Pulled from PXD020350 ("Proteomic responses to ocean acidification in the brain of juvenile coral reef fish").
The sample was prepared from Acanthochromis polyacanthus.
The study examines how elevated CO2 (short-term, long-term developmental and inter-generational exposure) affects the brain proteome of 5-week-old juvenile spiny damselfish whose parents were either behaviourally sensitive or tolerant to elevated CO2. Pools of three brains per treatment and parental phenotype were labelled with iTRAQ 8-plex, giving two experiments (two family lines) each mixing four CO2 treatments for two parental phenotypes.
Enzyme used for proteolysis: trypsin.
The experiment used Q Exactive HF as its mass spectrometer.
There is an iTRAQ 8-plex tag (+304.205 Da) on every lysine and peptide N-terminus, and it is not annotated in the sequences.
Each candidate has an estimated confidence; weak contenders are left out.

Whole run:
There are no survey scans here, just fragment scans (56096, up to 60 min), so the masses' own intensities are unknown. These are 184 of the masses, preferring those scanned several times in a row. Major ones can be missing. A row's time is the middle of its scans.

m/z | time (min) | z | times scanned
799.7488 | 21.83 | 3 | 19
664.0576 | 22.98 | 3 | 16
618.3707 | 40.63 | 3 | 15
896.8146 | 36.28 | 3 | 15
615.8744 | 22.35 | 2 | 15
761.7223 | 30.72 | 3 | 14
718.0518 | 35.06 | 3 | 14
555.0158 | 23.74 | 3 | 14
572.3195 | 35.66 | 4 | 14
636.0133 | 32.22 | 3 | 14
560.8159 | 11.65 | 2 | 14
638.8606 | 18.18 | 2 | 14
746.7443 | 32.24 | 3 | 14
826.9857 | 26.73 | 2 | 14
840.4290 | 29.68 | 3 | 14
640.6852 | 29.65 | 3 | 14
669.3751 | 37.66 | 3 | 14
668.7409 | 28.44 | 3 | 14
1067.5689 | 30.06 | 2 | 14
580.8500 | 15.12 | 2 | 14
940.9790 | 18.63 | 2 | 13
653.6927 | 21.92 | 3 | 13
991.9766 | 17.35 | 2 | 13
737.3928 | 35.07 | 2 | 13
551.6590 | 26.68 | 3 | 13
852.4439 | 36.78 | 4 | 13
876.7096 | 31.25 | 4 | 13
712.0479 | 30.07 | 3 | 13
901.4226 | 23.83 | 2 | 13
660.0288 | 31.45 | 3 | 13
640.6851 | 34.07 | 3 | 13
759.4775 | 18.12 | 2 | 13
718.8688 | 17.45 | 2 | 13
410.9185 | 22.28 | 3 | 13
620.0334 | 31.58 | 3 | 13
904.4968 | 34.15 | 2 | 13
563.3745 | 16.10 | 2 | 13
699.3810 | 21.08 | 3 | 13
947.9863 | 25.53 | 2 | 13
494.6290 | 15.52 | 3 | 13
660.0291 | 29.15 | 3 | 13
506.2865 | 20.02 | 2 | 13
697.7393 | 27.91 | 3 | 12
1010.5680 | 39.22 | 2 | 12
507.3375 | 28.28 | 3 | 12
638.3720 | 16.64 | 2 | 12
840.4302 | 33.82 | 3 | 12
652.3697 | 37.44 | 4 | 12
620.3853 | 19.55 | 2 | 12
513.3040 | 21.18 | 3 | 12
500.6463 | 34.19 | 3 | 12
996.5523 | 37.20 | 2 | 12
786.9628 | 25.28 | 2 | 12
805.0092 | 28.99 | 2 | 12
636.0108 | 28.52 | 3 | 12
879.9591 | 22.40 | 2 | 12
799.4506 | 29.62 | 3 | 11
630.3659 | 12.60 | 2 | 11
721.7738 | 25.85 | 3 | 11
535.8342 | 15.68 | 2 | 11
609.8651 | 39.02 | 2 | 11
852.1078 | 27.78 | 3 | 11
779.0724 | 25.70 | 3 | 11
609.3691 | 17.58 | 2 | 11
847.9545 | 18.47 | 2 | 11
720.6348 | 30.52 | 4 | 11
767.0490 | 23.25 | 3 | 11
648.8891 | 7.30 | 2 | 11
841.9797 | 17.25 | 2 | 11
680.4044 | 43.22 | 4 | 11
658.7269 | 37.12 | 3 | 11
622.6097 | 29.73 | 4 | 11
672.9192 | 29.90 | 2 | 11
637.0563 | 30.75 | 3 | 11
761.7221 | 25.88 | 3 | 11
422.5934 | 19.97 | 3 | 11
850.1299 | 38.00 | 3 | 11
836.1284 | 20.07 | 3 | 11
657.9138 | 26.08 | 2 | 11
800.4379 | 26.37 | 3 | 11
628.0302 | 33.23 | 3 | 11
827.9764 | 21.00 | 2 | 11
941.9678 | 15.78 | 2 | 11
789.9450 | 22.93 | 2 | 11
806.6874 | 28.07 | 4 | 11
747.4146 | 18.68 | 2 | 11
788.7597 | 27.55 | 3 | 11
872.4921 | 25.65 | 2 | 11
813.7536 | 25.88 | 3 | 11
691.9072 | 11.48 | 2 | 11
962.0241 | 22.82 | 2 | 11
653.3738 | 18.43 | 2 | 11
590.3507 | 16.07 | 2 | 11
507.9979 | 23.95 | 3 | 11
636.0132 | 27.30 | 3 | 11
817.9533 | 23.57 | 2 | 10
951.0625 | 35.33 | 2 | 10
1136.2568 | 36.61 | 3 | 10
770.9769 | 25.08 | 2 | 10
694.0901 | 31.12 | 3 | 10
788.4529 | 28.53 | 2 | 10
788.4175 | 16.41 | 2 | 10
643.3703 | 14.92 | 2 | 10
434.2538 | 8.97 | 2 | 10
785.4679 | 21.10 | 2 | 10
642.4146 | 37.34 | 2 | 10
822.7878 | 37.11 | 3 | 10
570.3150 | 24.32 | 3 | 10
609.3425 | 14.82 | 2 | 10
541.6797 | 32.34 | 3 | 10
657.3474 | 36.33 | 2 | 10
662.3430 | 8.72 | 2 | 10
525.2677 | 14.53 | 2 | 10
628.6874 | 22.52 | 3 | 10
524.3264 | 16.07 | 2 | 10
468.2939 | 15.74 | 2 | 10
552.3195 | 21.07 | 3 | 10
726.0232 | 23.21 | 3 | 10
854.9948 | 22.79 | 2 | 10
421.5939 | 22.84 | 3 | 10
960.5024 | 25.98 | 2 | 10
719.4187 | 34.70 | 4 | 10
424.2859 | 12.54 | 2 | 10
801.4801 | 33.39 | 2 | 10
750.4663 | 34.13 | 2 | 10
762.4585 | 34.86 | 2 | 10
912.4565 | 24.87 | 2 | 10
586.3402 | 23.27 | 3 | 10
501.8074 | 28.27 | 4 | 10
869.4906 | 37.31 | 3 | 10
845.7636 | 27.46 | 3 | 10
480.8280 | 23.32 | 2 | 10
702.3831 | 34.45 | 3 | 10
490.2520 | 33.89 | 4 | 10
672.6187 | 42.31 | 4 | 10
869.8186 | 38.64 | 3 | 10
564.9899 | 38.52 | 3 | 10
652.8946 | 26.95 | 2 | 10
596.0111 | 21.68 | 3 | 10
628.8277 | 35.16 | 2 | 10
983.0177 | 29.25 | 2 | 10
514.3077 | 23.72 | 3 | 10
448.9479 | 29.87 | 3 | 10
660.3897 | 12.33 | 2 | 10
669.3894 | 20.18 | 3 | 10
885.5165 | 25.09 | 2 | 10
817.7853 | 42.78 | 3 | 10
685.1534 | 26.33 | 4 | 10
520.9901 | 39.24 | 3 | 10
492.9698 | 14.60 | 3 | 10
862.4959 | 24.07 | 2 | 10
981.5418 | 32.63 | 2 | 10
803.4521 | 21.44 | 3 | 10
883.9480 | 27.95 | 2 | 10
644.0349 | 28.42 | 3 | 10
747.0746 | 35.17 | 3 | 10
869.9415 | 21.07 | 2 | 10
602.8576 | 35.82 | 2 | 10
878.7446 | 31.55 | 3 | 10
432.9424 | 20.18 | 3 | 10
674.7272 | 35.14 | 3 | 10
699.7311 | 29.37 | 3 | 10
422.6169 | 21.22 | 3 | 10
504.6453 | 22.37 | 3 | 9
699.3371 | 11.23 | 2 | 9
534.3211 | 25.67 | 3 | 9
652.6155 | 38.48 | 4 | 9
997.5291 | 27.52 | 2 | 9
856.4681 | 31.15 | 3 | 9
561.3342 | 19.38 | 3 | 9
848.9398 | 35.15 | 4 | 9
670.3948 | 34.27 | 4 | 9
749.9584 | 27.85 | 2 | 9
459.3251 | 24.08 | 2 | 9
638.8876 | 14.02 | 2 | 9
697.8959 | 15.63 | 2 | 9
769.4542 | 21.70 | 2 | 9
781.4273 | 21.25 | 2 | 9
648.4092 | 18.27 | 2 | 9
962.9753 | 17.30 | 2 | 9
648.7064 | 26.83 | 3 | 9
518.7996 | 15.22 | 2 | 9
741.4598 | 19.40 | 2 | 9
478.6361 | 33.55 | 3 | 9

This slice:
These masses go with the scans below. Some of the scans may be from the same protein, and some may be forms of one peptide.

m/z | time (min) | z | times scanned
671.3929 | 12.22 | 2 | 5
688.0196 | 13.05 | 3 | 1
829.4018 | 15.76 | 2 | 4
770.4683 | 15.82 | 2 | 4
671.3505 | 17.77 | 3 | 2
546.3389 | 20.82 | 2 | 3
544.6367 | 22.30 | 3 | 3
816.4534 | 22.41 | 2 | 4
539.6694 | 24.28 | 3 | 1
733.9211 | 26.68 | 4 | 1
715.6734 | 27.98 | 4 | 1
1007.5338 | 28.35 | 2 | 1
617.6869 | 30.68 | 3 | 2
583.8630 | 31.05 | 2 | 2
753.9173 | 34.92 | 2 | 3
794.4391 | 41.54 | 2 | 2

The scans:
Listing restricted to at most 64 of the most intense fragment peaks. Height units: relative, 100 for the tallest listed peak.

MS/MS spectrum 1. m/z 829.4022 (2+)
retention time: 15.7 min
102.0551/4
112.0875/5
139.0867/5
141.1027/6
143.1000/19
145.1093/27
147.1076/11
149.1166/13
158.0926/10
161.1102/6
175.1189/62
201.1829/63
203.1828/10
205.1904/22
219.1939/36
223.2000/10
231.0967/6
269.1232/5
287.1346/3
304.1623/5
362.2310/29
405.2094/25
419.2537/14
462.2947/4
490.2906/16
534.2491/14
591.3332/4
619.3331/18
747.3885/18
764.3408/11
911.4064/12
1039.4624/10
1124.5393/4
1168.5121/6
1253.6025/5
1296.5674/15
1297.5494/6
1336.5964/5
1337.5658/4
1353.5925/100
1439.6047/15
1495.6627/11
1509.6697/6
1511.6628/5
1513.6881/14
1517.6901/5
Suggested sequence: GGAEQFTEETER
How sure: 0.99
Other possibilities: none
Protein: T-complex protein 1 subunit eta (A0A3Q1FGF3)
Peak labels: y1 175.1189, y2 304.1623, y3 405.2094, y4 534.2491, y6 764.3408, y7 911.4064, y8 1039.4624, y9 1168.5121, y11 1296.5674, b1 362.2310, b2 419.2537, b3 490.2906, b4 619.3331, b5 747.3885, b8 1124.5393, b9 1253.6025, y1-NH3 158.0926, y2-NH3 287.1346, a3 462.2947, internal TE 231.0967, imm. E 102.0551, imm. R-NH3 112.0875

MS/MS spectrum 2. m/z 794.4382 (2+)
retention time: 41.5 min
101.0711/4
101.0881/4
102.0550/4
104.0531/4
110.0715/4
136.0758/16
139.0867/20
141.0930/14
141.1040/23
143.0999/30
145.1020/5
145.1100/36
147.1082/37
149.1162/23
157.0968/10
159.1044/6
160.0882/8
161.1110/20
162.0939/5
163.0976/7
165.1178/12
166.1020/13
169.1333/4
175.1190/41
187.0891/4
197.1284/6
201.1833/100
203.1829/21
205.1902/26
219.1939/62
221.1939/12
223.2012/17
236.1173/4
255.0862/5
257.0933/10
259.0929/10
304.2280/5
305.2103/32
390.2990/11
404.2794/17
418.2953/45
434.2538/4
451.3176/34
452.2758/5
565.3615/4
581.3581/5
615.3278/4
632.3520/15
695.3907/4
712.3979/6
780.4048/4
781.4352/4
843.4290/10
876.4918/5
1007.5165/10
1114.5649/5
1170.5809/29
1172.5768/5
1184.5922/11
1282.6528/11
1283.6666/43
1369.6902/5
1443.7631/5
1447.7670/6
Suggested sequence: LYMMLPVFNR
How sure: 0.99
Other possibilities: none
Protein: WD repeat and FYVE domain containing 3 (A0A3Q1GDU9)
Peak labels: y1 175.1190, y5 632.3520, y7 876.4918, y8 1007.5165, y9 1170.5809, b1 418.2953, b2 581.3581, b3 712.3979, b4 843.4290, y5-NH3 615.3278, a1 390.2990, imm. M 104.0531, imm. Y 136.0758, intact tag 305.2103

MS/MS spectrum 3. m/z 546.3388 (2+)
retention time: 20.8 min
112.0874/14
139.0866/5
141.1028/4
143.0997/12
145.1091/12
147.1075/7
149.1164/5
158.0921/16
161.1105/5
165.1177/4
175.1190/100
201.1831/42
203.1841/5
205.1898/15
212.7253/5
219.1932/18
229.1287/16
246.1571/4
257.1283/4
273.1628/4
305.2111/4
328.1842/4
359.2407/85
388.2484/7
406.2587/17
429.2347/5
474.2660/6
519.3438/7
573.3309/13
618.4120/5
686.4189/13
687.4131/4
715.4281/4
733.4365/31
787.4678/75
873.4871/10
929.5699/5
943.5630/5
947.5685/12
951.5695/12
Suggested sequence: TLVDIAR
How sure: 0.99
Other possibilities: none
Protein: T-complex protein 1 subunit eta (A0A3Q1FGF3)
Peak labels: y1 175.1190, y2 246.1571, y3 359.2407, y4 474.2660, y5 573.3309, y6 686.4189, b1 406.2587, b2 519.3438, b3 618.4120, b4 733.4365, y1-NH3 158.0921, y2-NH3 229.1287, b4-H2O 715.4281, internal LVD 328.1842, imm. R-NH3 112.0874, intact tag 305.2111

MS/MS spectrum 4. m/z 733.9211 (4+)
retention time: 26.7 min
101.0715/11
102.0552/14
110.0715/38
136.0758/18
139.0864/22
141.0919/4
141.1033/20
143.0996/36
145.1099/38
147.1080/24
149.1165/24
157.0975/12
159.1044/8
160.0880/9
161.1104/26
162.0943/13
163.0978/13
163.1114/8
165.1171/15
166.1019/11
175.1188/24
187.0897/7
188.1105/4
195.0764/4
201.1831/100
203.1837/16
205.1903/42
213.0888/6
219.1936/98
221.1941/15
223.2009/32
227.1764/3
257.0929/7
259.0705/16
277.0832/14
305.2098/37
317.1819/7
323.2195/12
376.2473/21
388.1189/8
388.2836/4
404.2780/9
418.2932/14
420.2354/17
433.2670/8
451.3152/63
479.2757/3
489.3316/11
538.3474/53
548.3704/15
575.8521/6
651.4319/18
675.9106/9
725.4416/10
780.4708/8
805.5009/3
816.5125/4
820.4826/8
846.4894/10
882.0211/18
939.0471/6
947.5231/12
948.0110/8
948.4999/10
Suggested sequence: AIKNDSIVAGGGAIEM[Oxidation]ELSK via the M+1 peak
How sure: 0.99
Other possibilities: none
Protein: T-complex protein 1 subunit eta (A0A3Q1FGF3)
Peak labels: y1 451.3152, y2 538.3474, y3 651.4319, y4 780.4708, b1 376.2473, b2 489.3316, b5²⁺ 575.8521, b7²⁺ 675.9106, b8²⁺ 725.4416, b12²⁺ 846.4894, b13²⁺ 882.0211, imm. E 102.0552, intact tag 305.2098

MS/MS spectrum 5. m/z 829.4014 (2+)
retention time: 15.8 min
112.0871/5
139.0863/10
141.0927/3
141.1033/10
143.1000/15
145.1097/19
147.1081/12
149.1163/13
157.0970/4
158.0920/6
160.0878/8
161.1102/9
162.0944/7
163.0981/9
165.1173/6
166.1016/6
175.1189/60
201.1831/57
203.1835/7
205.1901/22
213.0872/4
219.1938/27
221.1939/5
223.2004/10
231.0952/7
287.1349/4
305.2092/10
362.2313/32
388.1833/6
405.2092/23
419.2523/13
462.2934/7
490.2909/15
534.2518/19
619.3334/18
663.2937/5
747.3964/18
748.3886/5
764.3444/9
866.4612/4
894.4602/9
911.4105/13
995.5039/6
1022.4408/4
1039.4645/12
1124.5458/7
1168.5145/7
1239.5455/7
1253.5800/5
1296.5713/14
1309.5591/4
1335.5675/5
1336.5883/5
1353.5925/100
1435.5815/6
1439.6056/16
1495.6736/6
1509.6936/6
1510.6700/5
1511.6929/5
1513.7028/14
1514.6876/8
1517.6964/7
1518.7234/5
Same precursor as scan 1 and at about the same time. The peaks in common include scan 1's y1, y3, y4, y6, y7, y8, y9 and y11.
Suggested sequence: GGAEQFTEETER
How sure: 0.99
Other possibilities: none
Protein: T-complex protein 1 subunit eta (A0A3Q1FGF3)
Peak labels: y1 175.1189, y3 405.2092, y4 534.2518, y5 663.2937, y6 764.3444, y7 911.4105, y8 1039.4645, y9 1168.5145, y10 1239.5455, y11 1296.5713, b1 362.2313, b2 419.2523, b3 490.2909, b4 619.3334, b5 747.3964, b6 894.4602, b7 995.5039, b8 1124.5458, b9 1253.5800, y1-NH3 158.0920, y2-NH3 287.1349, y3-NH3 388.1833, y8-NH3 1022.4408, a3 462.2934, a6 866.4612, imm. R-NH3 112.0871, intact tag 305.2092

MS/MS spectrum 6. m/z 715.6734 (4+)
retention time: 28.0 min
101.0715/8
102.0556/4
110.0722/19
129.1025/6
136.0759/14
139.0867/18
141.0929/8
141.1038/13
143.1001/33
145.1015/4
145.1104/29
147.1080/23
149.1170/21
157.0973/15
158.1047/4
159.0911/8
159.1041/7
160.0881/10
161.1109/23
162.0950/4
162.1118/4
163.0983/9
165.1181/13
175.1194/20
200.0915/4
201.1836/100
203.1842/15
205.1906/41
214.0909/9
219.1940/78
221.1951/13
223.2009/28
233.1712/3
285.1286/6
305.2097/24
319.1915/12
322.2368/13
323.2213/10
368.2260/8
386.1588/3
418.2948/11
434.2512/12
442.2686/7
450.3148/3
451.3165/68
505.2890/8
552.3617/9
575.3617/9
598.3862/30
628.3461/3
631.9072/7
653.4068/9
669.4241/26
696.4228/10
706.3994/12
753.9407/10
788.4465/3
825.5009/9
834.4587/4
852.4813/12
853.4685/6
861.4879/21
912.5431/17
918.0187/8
Suggested sequence: KVQGGALEDSQLISGVAFK
How sure: 0.99
Other possibilities: none
Protein: T-complex protein 1 subunit eta (A0A3Q1FGF3)
Peak labels: y1 451.3165, y2 598.3862, y3 669.4241, y5 825.5009, y6 912.5431, b6²⁺ 575.3617, b7²⁺ 631.9072, b8²⁺ 696.4228, b9²⁺ 753.9407, b11²⁺ 861.4879, b12²⁺ 918.0187, b10-H2O²⁺ 788.4465, b11-H2O²⁺ 852.4813, imm. Q 101.0715, imm. E 102.0556, intact tag 305.2097

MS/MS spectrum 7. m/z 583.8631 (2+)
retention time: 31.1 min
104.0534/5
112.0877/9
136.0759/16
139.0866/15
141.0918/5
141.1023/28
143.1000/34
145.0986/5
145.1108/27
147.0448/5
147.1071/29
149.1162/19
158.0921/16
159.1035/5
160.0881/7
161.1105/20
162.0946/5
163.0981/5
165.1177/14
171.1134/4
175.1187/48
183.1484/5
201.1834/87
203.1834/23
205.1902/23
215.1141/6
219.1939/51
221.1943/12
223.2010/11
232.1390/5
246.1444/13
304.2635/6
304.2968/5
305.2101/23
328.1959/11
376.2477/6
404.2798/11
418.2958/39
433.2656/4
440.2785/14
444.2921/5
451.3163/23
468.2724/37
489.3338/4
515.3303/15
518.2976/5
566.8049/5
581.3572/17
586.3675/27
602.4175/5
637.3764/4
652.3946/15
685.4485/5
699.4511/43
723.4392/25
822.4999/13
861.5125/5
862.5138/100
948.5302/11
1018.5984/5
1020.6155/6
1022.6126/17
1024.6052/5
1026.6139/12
Suggested sequence: YLAAVLGR
How sure: 0.99
Other possibilities: none
Protein: Adenylate cyclase activating polypeptide 1b (A0A3Q1FL03)
Peak labels: y1 175.1187, y2 232.1390, y4 444.2921, y5 515.3303, y6 586.3675, y7 699.4511, b1 468.2724, b2 581.3572, b3 652.3946, b4 723.4392, b5 822.4999, y1-NH3 158.0921, y2-NH3 215.1141, y3-NH3 328.1959, a1 440.2785, imm. R-NH3 112.0877, imm. Y 136.0759, intact tag 305.2101

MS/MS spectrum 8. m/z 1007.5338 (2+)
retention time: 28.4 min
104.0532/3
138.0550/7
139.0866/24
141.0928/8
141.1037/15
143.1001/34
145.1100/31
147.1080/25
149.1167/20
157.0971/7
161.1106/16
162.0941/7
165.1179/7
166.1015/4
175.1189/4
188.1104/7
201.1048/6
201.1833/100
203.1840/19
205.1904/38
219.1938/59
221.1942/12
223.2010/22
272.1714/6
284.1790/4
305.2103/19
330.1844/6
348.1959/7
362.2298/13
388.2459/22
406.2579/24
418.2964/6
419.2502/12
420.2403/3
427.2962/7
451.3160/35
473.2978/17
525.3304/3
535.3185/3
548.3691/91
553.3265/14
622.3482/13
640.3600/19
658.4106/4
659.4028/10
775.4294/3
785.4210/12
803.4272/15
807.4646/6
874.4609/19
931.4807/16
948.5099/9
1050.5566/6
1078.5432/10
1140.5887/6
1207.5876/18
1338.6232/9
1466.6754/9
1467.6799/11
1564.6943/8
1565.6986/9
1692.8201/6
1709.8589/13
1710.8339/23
Suggested sequence: TFSYAGFEMQPK
How sure: 0.99
Other possibilities: none
Protein: T-complex protein 1 subunit eta (A0A3Q1FGF3)
Peak labels: y1 451.3160, y2 548.3691, y4 807.4646, y7 1140.5887, b1 406.2579, b2 553.3265, b3 640.3600, b4 803.4272, b5 874.4609, b6 931.4807, b7 1078.5432, b8 1207.5876, b9 1338.6232, b10 1466.6754, y3-NH3 659.4028, b2-H2O 535.3185, b3-H2O 622.3482, b4-H2O 785.4210, a2 525.3304, a4 775.4294, a7 1050.5566, imm. M 104.0532, intact tag 305.2103, b10+i 1467.6799

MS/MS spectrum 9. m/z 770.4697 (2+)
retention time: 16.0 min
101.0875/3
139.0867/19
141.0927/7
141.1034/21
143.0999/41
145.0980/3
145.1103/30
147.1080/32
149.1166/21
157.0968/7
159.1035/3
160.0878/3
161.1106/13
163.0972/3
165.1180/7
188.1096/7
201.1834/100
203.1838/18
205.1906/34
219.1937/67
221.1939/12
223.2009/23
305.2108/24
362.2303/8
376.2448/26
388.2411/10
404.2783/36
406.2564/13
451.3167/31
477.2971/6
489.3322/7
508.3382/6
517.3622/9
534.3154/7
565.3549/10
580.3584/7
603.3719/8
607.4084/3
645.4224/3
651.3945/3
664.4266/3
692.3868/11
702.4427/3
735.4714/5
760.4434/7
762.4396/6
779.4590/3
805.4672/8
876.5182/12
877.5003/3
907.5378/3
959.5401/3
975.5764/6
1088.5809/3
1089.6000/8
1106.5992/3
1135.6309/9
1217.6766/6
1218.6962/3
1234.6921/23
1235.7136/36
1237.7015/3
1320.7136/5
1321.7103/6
Suggested sequence: TATNLAVNK
How sure: 0.90
Other possibilities: none
Protein: T-complex protein 1 subunit eta (A0A3Q1FGF3)
Peak labels: y1 451.3167, y2 565.3549, y3 664.4266, y4 735.4714, b1 406.2564, b2 477.2971, b4 692.3868, b5 805.4672, b6 876.5182, b7 975.5764, b8 1089.6000, intact tag 305.2108
Probably mixed in: AINVQEEK (2+), giving b2 489.3322, y2 580.3584, b3 603.3719, b4 702.4427, b6 959.5401, b7 1088.5809

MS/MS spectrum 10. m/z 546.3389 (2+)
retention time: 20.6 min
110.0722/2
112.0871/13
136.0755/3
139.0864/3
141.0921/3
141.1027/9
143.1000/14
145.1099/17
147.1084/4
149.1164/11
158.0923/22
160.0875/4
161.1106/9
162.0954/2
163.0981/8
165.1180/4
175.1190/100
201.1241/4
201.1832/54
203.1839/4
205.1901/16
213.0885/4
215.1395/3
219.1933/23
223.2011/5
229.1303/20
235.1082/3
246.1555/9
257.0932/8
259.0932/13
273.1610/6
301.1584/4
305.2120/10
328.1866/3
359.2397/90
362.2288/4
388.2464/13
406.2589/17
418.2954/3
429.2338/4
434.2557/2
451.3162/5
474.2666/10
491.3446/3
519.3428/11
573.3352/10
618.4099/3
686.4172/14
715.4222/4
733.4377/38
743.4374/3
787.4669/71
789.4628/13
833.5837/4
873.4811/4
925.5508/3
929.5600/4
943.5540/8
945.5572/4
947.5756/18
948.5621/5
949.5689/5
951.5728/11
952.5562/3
Same precursor as scan 3 and at about the same time. Recurring here: that scan's b3, b4, y1, y2, y3, y4, y5 and y6.
Suggested sequence: TLVDIAR
How sure: 0.99
Other possibilities: none
Protein: T-complex protein 1 subunit eta (A0A3Q1FGF3)
Peak labels: y1 175.1190, y2 246.1555, y3 359.2397, y4 474.2666, y5 573.3352, y6 686.4172, b1 406.2589, b2 519.3428, b3 618.4099, b4 733.4377, y1-NH3 158.0923, y2-NH3 229.1303, b4-H2O 715.4222, a2 491.3446, internal LVD 328.1866, imm. R-NH3 112.0871, intact tag 305.2120

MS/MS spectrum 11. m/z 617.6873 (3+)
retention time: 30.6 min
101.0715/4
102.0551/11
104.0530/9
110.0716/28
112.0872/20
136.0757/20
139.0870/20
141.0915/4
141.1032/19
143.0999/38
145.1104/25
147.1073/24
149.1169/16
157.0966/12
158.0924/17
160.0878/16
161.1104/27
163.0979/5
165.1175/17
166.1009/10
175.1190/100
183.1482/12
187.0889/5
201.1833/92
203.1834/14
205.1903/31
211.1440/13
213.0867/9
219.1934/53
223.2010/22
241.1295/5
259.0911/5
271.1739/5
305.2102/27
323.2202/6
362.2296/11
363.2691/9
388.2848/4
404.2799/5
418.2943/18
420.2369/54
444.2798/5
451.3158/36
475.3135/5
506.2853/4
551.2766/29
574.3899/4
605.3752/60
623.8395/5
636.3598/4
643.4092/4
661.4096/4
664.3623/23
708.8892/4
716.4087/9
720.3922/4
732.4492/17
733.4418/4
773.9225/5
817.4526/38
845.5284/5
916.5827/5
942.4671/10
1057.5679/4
Suggested sequence: DMIITRPDIGFLR
How sure: 0.99
Other possibilities: none
Protein: Clavesin-2 (A0A3Q1FCB2)
Peak labels: y1 175.1190, y5 605.3752, y6 720.3922, y7 817.4526, y12²⁺ 716.4087, b1 420.2369, b2 551.2766, b3 664.3623, b8²⁺ 623.8395, b10²⁺ 708.8892, y1-NH3 158.0924, y2-NH3 271.1739, y9-NH3 1057.5679, a3 636.3598, imm. M 104.0530, imm. R-NH3 112.0872, intact tag 305.2102

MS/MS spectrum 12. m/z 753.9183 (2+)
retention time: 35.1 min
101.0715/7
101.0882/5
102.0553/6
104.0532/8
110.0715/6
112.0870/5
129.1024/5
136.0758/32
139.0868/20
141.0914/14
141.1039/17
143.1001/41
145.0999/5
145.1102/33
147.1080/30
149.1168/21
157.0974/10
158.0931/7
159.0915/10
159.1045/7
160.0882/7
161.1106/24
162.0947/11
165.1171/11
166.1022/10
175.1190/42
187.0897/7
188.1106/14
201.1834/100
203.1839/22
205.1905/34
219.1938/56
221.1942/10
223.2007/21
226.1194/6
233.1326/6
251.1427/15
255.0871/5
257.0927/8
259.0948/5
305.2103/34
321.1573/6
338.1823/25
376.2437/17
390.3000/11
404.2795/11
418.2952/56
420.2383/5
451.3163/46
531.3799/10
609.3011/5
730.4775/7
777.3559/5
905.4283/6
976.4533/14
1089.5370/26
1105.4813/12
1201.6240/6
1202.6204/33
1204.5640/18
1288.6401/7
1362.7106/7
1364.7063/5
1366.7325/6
Suggested sequence: LLAQYFEYR
How sure: 0.99
Other possibilities: none
Protein: Clavesin-2 (A0A3Q1FCB2)
Peak labels: y1 175.1190, y2 338.1823, y5 777.3559, y7 976.4533, y8 1089.5370, b1 418.2952, b2 531.3799, b4 730.4775, y1-NH3 158.0931, y2-NH3 321.1573, a1 390.3000, imm. Q 101.0715, imm. E 102.0553, imm. R-NH3 112.0870, imm. Y 136.0758, intact tag 305.2103

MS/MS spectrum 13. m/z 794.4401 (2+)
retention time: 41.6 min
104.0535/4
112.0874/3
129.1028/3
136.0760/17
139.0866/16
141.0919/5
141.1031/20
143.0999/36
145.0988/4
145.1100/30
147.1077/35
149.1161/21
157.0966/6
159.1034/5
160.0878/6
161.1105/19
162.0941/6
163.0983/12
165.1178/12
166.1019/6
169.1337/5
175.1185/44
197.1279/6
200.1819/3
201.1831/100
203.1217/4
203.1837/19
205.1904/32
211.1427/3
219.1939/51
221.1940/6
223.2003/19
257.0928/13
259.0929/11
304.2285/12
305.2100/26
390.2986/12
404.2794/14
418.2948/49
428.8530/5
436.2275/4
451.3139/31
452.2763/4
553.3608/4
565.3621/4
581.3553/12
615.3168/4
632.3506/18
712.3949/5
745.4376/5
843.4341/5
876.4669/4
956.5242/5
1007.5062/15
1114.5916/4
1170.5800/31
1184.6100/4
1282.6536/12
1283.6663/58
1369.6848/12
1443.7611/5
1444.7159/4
The same precursor as scan 2 and at about the same time. The peaks in common include that scan's b1, b2, b3, b4, y1, y5, y8 and y9.
Suggested sequence: LYMMLPVFNR
How sure: 0.99
Other possibilities: none
Protein: WD repeat and FYVE domain containing 3 (A0A3Q1GDU9)
Peak labels: y1 175.1185, y3 436.2275, y5 632.3506, y6 745.4376, y7 876.4669, y8 1007.5062, y9 1170.5800, b1 418.2948, b2 581.3553, b3 712.3949, b4 843.4341, b5 956.5242, y5-NH3 615.3168, a1 390.2986, a2 553.3608, imm. M 104.0535, imm. R-NH3 112.0874, imm. Y 136.0760, intact tag 305.2100

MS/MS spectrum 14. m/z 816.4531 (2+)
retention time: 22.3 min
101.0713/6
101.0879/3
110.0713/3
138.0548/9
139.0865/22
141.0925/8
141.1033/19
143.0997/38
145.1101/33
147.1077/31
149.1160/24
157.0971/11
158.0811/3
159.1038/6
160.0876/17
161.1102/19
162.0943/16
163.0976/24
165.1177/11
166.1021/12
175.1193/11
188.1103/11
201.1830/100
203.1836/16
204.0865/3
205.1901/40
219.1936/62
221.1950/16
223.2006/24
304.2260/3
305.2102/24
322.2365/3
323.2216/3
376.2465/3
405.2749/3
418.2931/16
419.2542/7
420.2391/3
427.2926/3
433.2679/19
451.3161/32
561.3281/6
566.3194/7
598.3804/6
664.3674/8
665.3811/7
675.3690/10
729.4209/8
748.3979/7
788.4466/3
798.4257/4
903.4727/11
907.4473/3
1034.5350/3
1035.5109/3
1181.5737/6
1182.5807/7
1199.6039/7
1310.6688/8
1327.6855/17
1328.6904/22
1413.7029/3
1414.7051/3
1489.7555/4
Suggested sequence: QQNLDMFK
How sure: 0.90
Other possibilities: none
Protein: Clavesin-2 (A0A3Q1FCB2)
Peak labels: y1 451.3161, y2 598.3804, y3 729.4209, b1 433.2679, b2 561.3281, b3 675.3690, b4 788.4466, b5 903.4727, b6 1034.5350, b7 1181.5737, y7-NH3 1182.5807, a1 405.2749, imm. Q 101.0713, intact tag 305.2102

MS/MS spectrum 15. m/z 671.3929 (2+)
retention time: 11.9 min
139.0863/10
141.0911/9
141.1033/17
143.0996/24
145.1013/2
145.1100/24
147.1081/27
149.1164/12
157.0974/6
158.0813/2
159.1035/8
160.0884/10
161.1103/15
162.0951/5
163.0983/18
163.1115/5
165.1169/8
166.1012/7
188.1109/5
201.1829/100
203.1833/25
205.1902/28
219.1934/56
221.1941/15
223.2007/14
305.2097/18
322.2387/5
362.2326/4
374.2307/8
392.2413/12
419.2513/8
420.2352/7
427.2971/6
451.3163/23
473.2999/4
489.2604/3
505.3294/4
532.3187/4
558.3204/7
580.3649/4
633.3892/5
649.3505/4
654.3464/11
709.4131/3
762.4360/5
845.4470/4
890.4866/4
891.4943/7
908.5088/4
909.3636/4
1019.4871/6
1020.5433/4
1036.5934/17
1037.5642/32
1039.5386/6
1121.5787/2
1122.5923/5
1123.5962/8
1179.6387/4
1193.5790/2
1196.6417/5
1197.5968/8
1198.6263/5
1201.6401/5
Suggested sequence: no peptide assigned

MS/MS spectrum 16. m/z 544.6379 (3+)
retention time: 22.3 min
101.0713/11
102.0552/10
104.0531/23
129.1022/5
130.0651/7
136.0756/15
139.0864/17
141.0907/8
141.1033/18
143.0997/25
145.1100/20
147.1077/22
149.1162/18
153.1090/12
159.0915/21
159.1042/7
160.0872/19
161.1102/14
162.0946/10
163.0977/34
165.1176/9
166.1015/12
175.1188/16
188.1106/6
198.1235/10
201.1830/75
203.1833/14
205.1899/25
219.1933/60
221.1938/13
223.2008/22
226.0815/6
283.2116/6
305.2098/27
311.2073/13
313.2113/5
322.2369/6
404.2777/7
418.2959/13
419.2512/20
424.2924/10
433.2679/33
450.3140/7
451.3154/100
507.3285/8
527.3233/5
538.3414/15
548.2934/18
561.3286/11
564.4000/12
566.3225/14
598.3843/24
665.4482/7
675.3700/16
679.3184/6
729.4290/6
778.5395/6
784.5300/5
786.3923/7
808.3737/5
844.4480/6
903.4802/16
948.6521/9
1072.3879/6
Same neutral mass as scan 14, in a different charge state and at about the same time. Shared peaks include scan 14's b1, b2, b3, b5, y1, y2 and y3.
Suggested sequence: QQNLDMFK
How sure: 0.99
Other possibilities: none
Protein: Clavesin-2 (A0A3Q1FCB2)
Peak labels: y1 451.3154, y2 598.3843, y3 729.4290, y4 844.4480, b1 433.2679, b2 561.3286, b3 675.3700, b5 903.4802, imm. Q 101.0713, imm. M 104.0531, intact tag 305.2098

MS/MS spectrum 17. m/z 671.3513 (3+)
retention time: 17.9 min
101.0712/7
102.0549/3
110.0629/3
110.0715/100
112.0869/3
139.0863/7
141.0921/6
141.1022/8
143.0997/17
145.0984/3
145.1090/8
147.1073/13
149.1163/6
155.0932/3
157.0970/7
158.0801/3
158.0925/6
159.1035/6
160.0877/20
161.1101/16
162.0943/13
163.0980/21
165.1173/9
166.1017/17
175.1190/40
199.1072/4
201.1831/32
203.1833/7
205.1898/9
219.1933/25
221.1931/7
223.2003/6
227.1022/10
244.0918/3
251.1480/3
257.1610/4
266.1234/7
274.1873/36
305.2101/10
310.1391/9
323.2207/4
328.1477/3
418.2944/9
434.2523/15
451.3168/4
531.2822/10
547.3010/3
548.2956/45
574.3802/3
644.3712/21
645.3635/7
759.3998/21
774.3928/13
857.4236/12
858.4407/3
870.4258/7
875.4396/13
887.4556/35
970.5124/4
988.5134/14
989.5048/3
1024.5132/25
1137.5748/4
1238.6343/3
Suggested sequence: ENPETLHQDIQEVR
How sure: 0.99
Other possibilities: none
Protein: Clavesin-2 (A0A3Q1FCB2)
Peak labels: y1 175.1190, y2 274.1873, y4 531.2822, y5 644.3712, y6 759.3998, y7 887.4556, y8 1024.5132, y10 1238.6343, b1 434.2523, b2 548.2956, b4 774.3928, b5 875.4396, b6 988.5134, y1-NH3 158.0925, y2-NH3 257.1610, y7-NH3 870.4258, b5-H2O 857.4236, b6-H2O 970.5124, internal PE-CO 199.1072, internal PE 227.1022, internal QD 244.0918, internal LH 251.1480, internal HQ 266.1234, internal PET-H2O 310.1391, internal PET 328.1477, imm. Q 101.0712, imm. E 102.0549, imm. H 110.0715, imm. R-NH3 112.0869, intact tag 305.2101

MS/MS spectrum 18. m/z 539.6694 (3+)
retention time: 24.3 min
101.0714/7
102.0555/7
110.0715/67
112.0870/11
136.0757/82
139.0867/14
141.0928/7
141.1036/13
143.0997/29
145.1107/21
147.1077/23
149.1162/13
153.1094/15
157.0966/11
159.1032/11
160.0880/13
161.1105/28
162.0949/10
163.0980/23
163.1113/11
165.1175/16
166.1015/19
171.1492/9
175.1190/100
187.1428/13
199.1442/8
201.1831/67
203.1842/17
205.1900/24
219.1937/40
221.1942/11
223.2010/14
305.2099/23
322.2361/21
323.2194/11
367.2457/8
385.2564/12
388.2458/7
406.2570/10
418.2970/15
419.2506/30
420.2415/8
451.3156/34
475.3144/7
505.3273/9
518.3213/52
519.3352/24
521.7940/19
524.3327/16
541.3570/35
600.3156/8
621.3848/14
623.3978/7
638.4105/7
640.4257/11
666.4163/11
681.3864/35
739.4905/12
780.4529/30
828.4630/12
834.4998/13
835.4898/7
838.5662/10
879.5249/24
Suggested sequence: unidentified
Part of the spectrum fits: TIFVGGVPRPLR (3+), giving y1 175.1190, y3 385.2564, y4 541.3570, y5 638.4105, b3 666.4163, b6 879.5249

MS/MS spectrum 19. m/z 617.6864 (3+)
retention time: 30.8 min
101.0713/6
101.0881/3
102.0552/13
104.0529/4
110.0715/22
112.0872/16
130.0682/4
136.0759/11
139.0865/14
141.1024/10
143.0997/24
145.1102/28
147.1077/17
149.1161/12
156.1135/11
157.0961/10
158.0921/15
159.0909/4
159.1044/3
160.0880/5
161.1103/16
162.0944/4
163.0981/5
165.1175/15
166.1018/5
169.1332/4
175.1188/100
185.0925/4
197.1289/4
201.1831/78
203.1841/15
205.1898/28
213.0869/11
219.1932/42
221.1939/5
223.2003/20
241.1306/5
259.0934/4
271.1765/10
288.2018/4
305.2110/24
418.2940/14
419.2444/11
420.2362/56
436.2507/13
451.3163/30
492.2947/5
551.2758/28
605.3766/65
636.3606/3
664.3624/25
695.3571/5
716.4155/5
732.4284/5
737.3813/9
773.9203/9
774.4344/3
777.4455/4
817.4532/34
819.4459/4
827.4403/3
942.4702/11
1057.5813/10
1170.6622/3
Same precursor as scan 11 and at about the same time. Shared peaks include that scan's b1, b2, b3, y1, y5, y7 and y12²⁺.
Suggested sequence: DMIITRPDIGFLR
How sure: 0.99
Other possibilities: none
Protein: Clavesin-2 (A0A3Q1FCB2)
Peak labels: y1 175.1188, y2 288.2018, y4 492.2947, y5 605.3766, y7 817.4532, y12²⁺ 716.4155, b1 420.2362, b2 551.2758, b3 664.3624, b4 777.4455, y1-NH3 158.0921, y2-NH3 271.1765, y9-NH3 1057.5813, y10-NH3 1170.6622, b11-NH3²⁺ 773.9203, a3 636.3606, imm. M 104.0529, imm. R-NH3 112.0872, intact tag 305.2110

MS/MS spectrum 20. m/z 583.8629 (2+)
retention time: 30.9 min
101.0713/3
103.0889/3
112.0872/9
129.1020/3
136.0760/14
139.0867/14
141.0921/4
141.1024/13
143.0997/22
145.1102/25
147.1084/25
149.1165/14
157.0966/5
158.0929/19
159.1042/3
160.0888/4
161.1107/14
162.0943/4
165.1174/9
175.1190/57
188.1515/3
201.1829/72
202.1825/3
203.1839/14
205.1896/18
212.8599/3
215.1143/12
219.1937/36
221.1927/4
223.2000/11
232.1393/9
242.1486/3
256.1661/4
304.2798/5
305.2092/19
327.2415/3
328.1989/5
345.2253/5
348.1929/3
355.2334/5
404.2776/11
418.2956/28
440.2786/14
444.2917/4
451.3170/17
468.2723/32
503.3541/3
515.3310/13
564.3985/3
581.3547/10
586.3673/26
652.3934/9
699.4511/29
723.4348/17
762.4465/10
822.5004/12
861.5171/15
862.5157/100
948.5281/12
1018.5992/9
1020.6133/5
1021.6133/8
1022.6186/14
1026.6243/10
Same precursor as scan 7 and at about the same time. The peaks in common include that scan's b4, b5, y1, y2, y4, y5, y6 and y7.
Suggested sequence: YLAAVLGR
How sure: 0.99
Other possibilities: none
Protein: Adenylate cyclase activating polypeptide 1b (A0A3Q1FL03)
Peak labels: y1 175.1190, y2 232.1393, y3 345.2253, y4 444.2917, y5 515.3310, y6 586.3673, y7 699.4511, b1 468.2723, b2 581.3547, b3 652.3934, b4 723.4348, b5 822.5004, y1-NH3 158.0929, y2-NH3 215.1143, y3-NH3 328.1989, a1 440.2786, internal AAV 242.1486, internal LAA 256.1661, internal LAAV 355.2334, imm. R-NH3 112.0872, imm. Y 136.0760

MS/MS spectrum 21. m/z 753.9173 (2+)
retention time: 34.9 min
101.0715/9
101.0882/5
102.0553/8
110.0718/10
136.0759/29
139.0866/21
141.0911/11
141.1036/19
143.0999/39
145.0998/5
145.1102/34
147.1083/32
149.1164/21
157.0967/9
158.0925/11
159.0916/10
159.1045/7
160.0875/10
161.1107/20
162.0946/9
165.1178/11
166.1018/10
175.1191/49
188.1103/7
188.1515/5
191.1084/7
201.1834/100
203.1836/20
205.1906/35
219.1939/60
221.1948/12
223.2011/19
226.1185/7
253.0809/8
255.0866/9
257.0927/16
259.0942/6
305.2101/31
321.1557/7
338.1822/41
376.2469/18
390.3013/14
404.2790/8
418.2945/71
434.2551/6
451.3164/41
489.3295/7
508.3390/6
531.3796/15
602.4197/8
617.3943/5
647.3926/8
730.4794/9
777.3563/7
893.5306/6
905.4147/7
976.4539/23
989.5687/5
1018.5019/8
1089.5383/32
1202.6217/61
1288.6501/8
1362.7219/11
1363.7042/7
The same precursor as scan 12 and at about the same time. Recurring here: that scan's b1, b2, b4, y1, y2, y5, y7 and y8.
Suggested sequence: LLAQYFEYR
How sure: 0.99
Other possibilities: none
Protein: Clavesin-2 (A0A3Q1FCB2)
Peak labels: y1 175.1191, y2 338.1822, y5 777.3563, y6 905.4147, y7 976.4539, y8 1089.5383, b1 418.2945, b2 531.3796, b3 602.4197, b4 730.4794, b5 893.5306, y1-NH3 158.0925, y2-NH3 321.1557, a1 390.3013, imm. Q 101.0715, imm. E 102.0553, imm. Y 136.0759, intact tag 305.2101

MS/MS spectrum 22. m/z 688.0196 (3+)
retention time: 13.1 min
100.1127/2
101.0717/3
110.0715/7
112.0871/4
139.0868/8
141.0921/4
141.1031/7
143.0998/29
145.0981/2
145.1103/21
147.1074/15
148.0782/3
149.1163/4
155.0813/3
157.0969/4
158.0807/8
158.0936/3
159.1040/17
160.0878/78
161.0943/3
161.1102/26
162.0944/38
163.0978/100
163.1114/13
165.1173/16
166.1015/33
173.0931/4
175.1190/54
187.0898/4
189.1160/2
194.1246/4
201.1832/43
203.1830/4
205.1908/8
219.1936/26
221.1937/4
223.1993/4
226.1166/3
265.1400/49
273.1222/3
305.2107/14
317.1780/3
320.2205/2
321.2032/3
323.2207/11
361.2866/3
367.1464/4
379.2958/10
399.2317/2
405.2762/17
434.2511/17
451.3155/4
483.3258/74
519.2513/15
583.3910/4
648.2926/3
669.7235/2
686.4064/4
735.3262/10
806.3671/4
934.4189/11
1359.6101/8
Suggested sequence: ELRPGAAEGAASEGTADR
How sure: 0.90
Other possibilities: none
Protein: PWWP domain containing 2A (A0A3Q1I0V4)
Peak labels: y1 175.1190, y5 519.2513, y6 648.2926, y7 735.3262, y8 806.3671, y10 934.4189, y15 1359.6101, b1 434.2511, y1-NH3 158.0936, y2-NH3 273.1222, b3-NH3 686.4064, imm. R-NH3 112.0871, intact tag 305.2107

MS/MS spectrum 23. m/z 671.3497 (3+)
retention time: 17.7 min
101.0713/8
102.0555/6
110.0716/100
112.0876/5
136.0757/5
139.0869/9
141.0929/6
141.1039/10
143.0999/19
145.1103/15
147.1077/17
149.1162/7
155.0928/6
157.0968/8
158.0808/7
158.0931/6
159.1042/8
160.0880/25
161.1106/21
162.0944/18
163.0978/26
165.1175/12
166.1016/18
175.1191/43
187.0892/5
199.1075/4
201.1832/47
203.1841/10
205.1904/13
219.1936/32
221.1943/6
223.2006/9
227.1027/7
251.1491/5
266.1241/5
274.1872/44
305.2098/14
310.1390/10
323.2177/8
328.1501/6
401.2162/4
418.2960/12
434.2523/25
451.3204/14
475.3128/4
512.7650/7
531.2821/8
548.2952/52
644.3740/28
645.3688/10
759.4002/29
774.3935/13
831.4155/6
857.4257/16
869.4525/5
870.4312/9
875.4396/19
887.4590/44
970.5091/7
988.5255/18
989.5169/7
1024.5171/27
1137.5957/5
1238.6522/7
Same precursor as scan 17 and at about the same time. Recurring here: scan 17's y1, y2, y4, y5, y6, y7, y8 and y10.
Suggested sequence: ENPETLHQDIQEVR
How sure: 0.99
Other possibilities: none
Protein: Clavesin-2 (A0A3Q1FCB2)
Peak labels: y1 175.1191, y2 274.1872, y4 531.2821, y5 644.3740, y6 759.4002, y7 887.4590, y8 1024.5171, y8²⁺ 512.7650, y9 1137.5957, y10 1238.6522, b1 434.2523, b2 548.2952, b4 774.3935, b5 875.4396, b6 988.5255, y1-NH3 158.0931, y7-H2O 869.4525, y7-NH3 870.4312, b5-H2O 857.4257, b6-H2O 970.5091, internal PE-CO 199.1075, internal PE 227.1027, internal LH 251.1491, internal HQ 266.1241, internal PET-H2O 310.1390, internal PET 328.1501, imm. Q 101.0713, imm. E 102.0555, imm. H 110.0716, imm. R-NH3 112.0876

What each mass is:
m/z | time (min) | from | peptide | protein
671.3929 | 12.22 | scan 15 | unknown | -
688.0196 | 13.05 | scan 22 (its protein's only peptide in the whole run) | ELRPGAAEGAASEGTADR | PWWP domain containing 2A (A0A3Q1I0V4) (rests on one peptide)
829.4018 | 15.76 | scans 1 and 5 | GGAEQFTEETER | T-complex protein 1 subunit eta (A0A3Q1FGF3)
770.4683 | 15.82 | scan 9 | TATNLAVNK | T-complex protein 1 subunit eta (A0A3Q1FGF3)
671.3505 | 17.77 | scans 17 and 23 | ENPETLHQDIQEVR | Clavesin-2 (A0A3Q1FCB2)
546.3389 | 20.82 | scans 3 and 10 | TLVDIAR | T-complex protein 1 subunit eta (A0A3Q1FGF3)
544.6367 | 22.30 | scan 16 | QQNLDMFK | Clavesin-2 (A0A3Q1FCB2)
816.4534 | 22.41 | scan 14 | QQNLDMFK | Clavesin-2 (A0A3Q1FCB2)
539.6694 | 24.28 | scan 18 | unknown | -
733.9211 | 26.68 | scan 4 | AIKNDSIVAGGGAIEM[Oxidation]ELSK via the M+1 peak | T-complex protein 1 subunit eta (A0A3Q1FGF3)
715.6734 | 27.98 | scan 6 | KVQGGALEDSQLISGVAFK | T-complex protein 1 subunit eta (A0A3Q1FGF3)
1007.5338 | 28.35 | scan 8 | TFSYAGFEMQPK | T-complex protein 1 subunit eta (A0A3Q1FGF3)
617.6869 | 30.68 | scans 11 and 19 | DMIITRPDIGFLR | Clavesin-2 (A0A3Q1FCB2)
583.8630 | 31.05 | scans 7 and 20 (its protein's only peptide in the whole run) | YLAAVLGR | Adenylate cyclase activating polypeptide 1b (A0A3Q1FL03) (rests on one peptide)
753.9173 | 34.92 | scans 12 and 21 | LLAQYFEYR | Clavesin-2 (A0A3Q1FCB2)
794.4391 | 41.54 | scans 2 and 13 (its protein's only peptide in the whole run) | LYMMLPVFNR | WD repeat and FYVE domain containing 3 (A0A3Q1GDU9) (rests on one peptide)

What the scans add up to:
- Scans 1, 3, 4, 5, 6, 8, 9 and 10: 6 peptides of T-complex protein 1 subunit eta (A0A3Q1FGF3). These scans cover residues 80-86, 129-137, 201-219, 221-232, 378-389 and 401-420 of its 547 residues.
- Scans 11, 12, 14, 16, 17, 19, 21 and 23: 4 peptides of Clavesin-2 (A0A3Q1FCB2). These scans cover residues 22-48 and 71-87 of its 333 residues.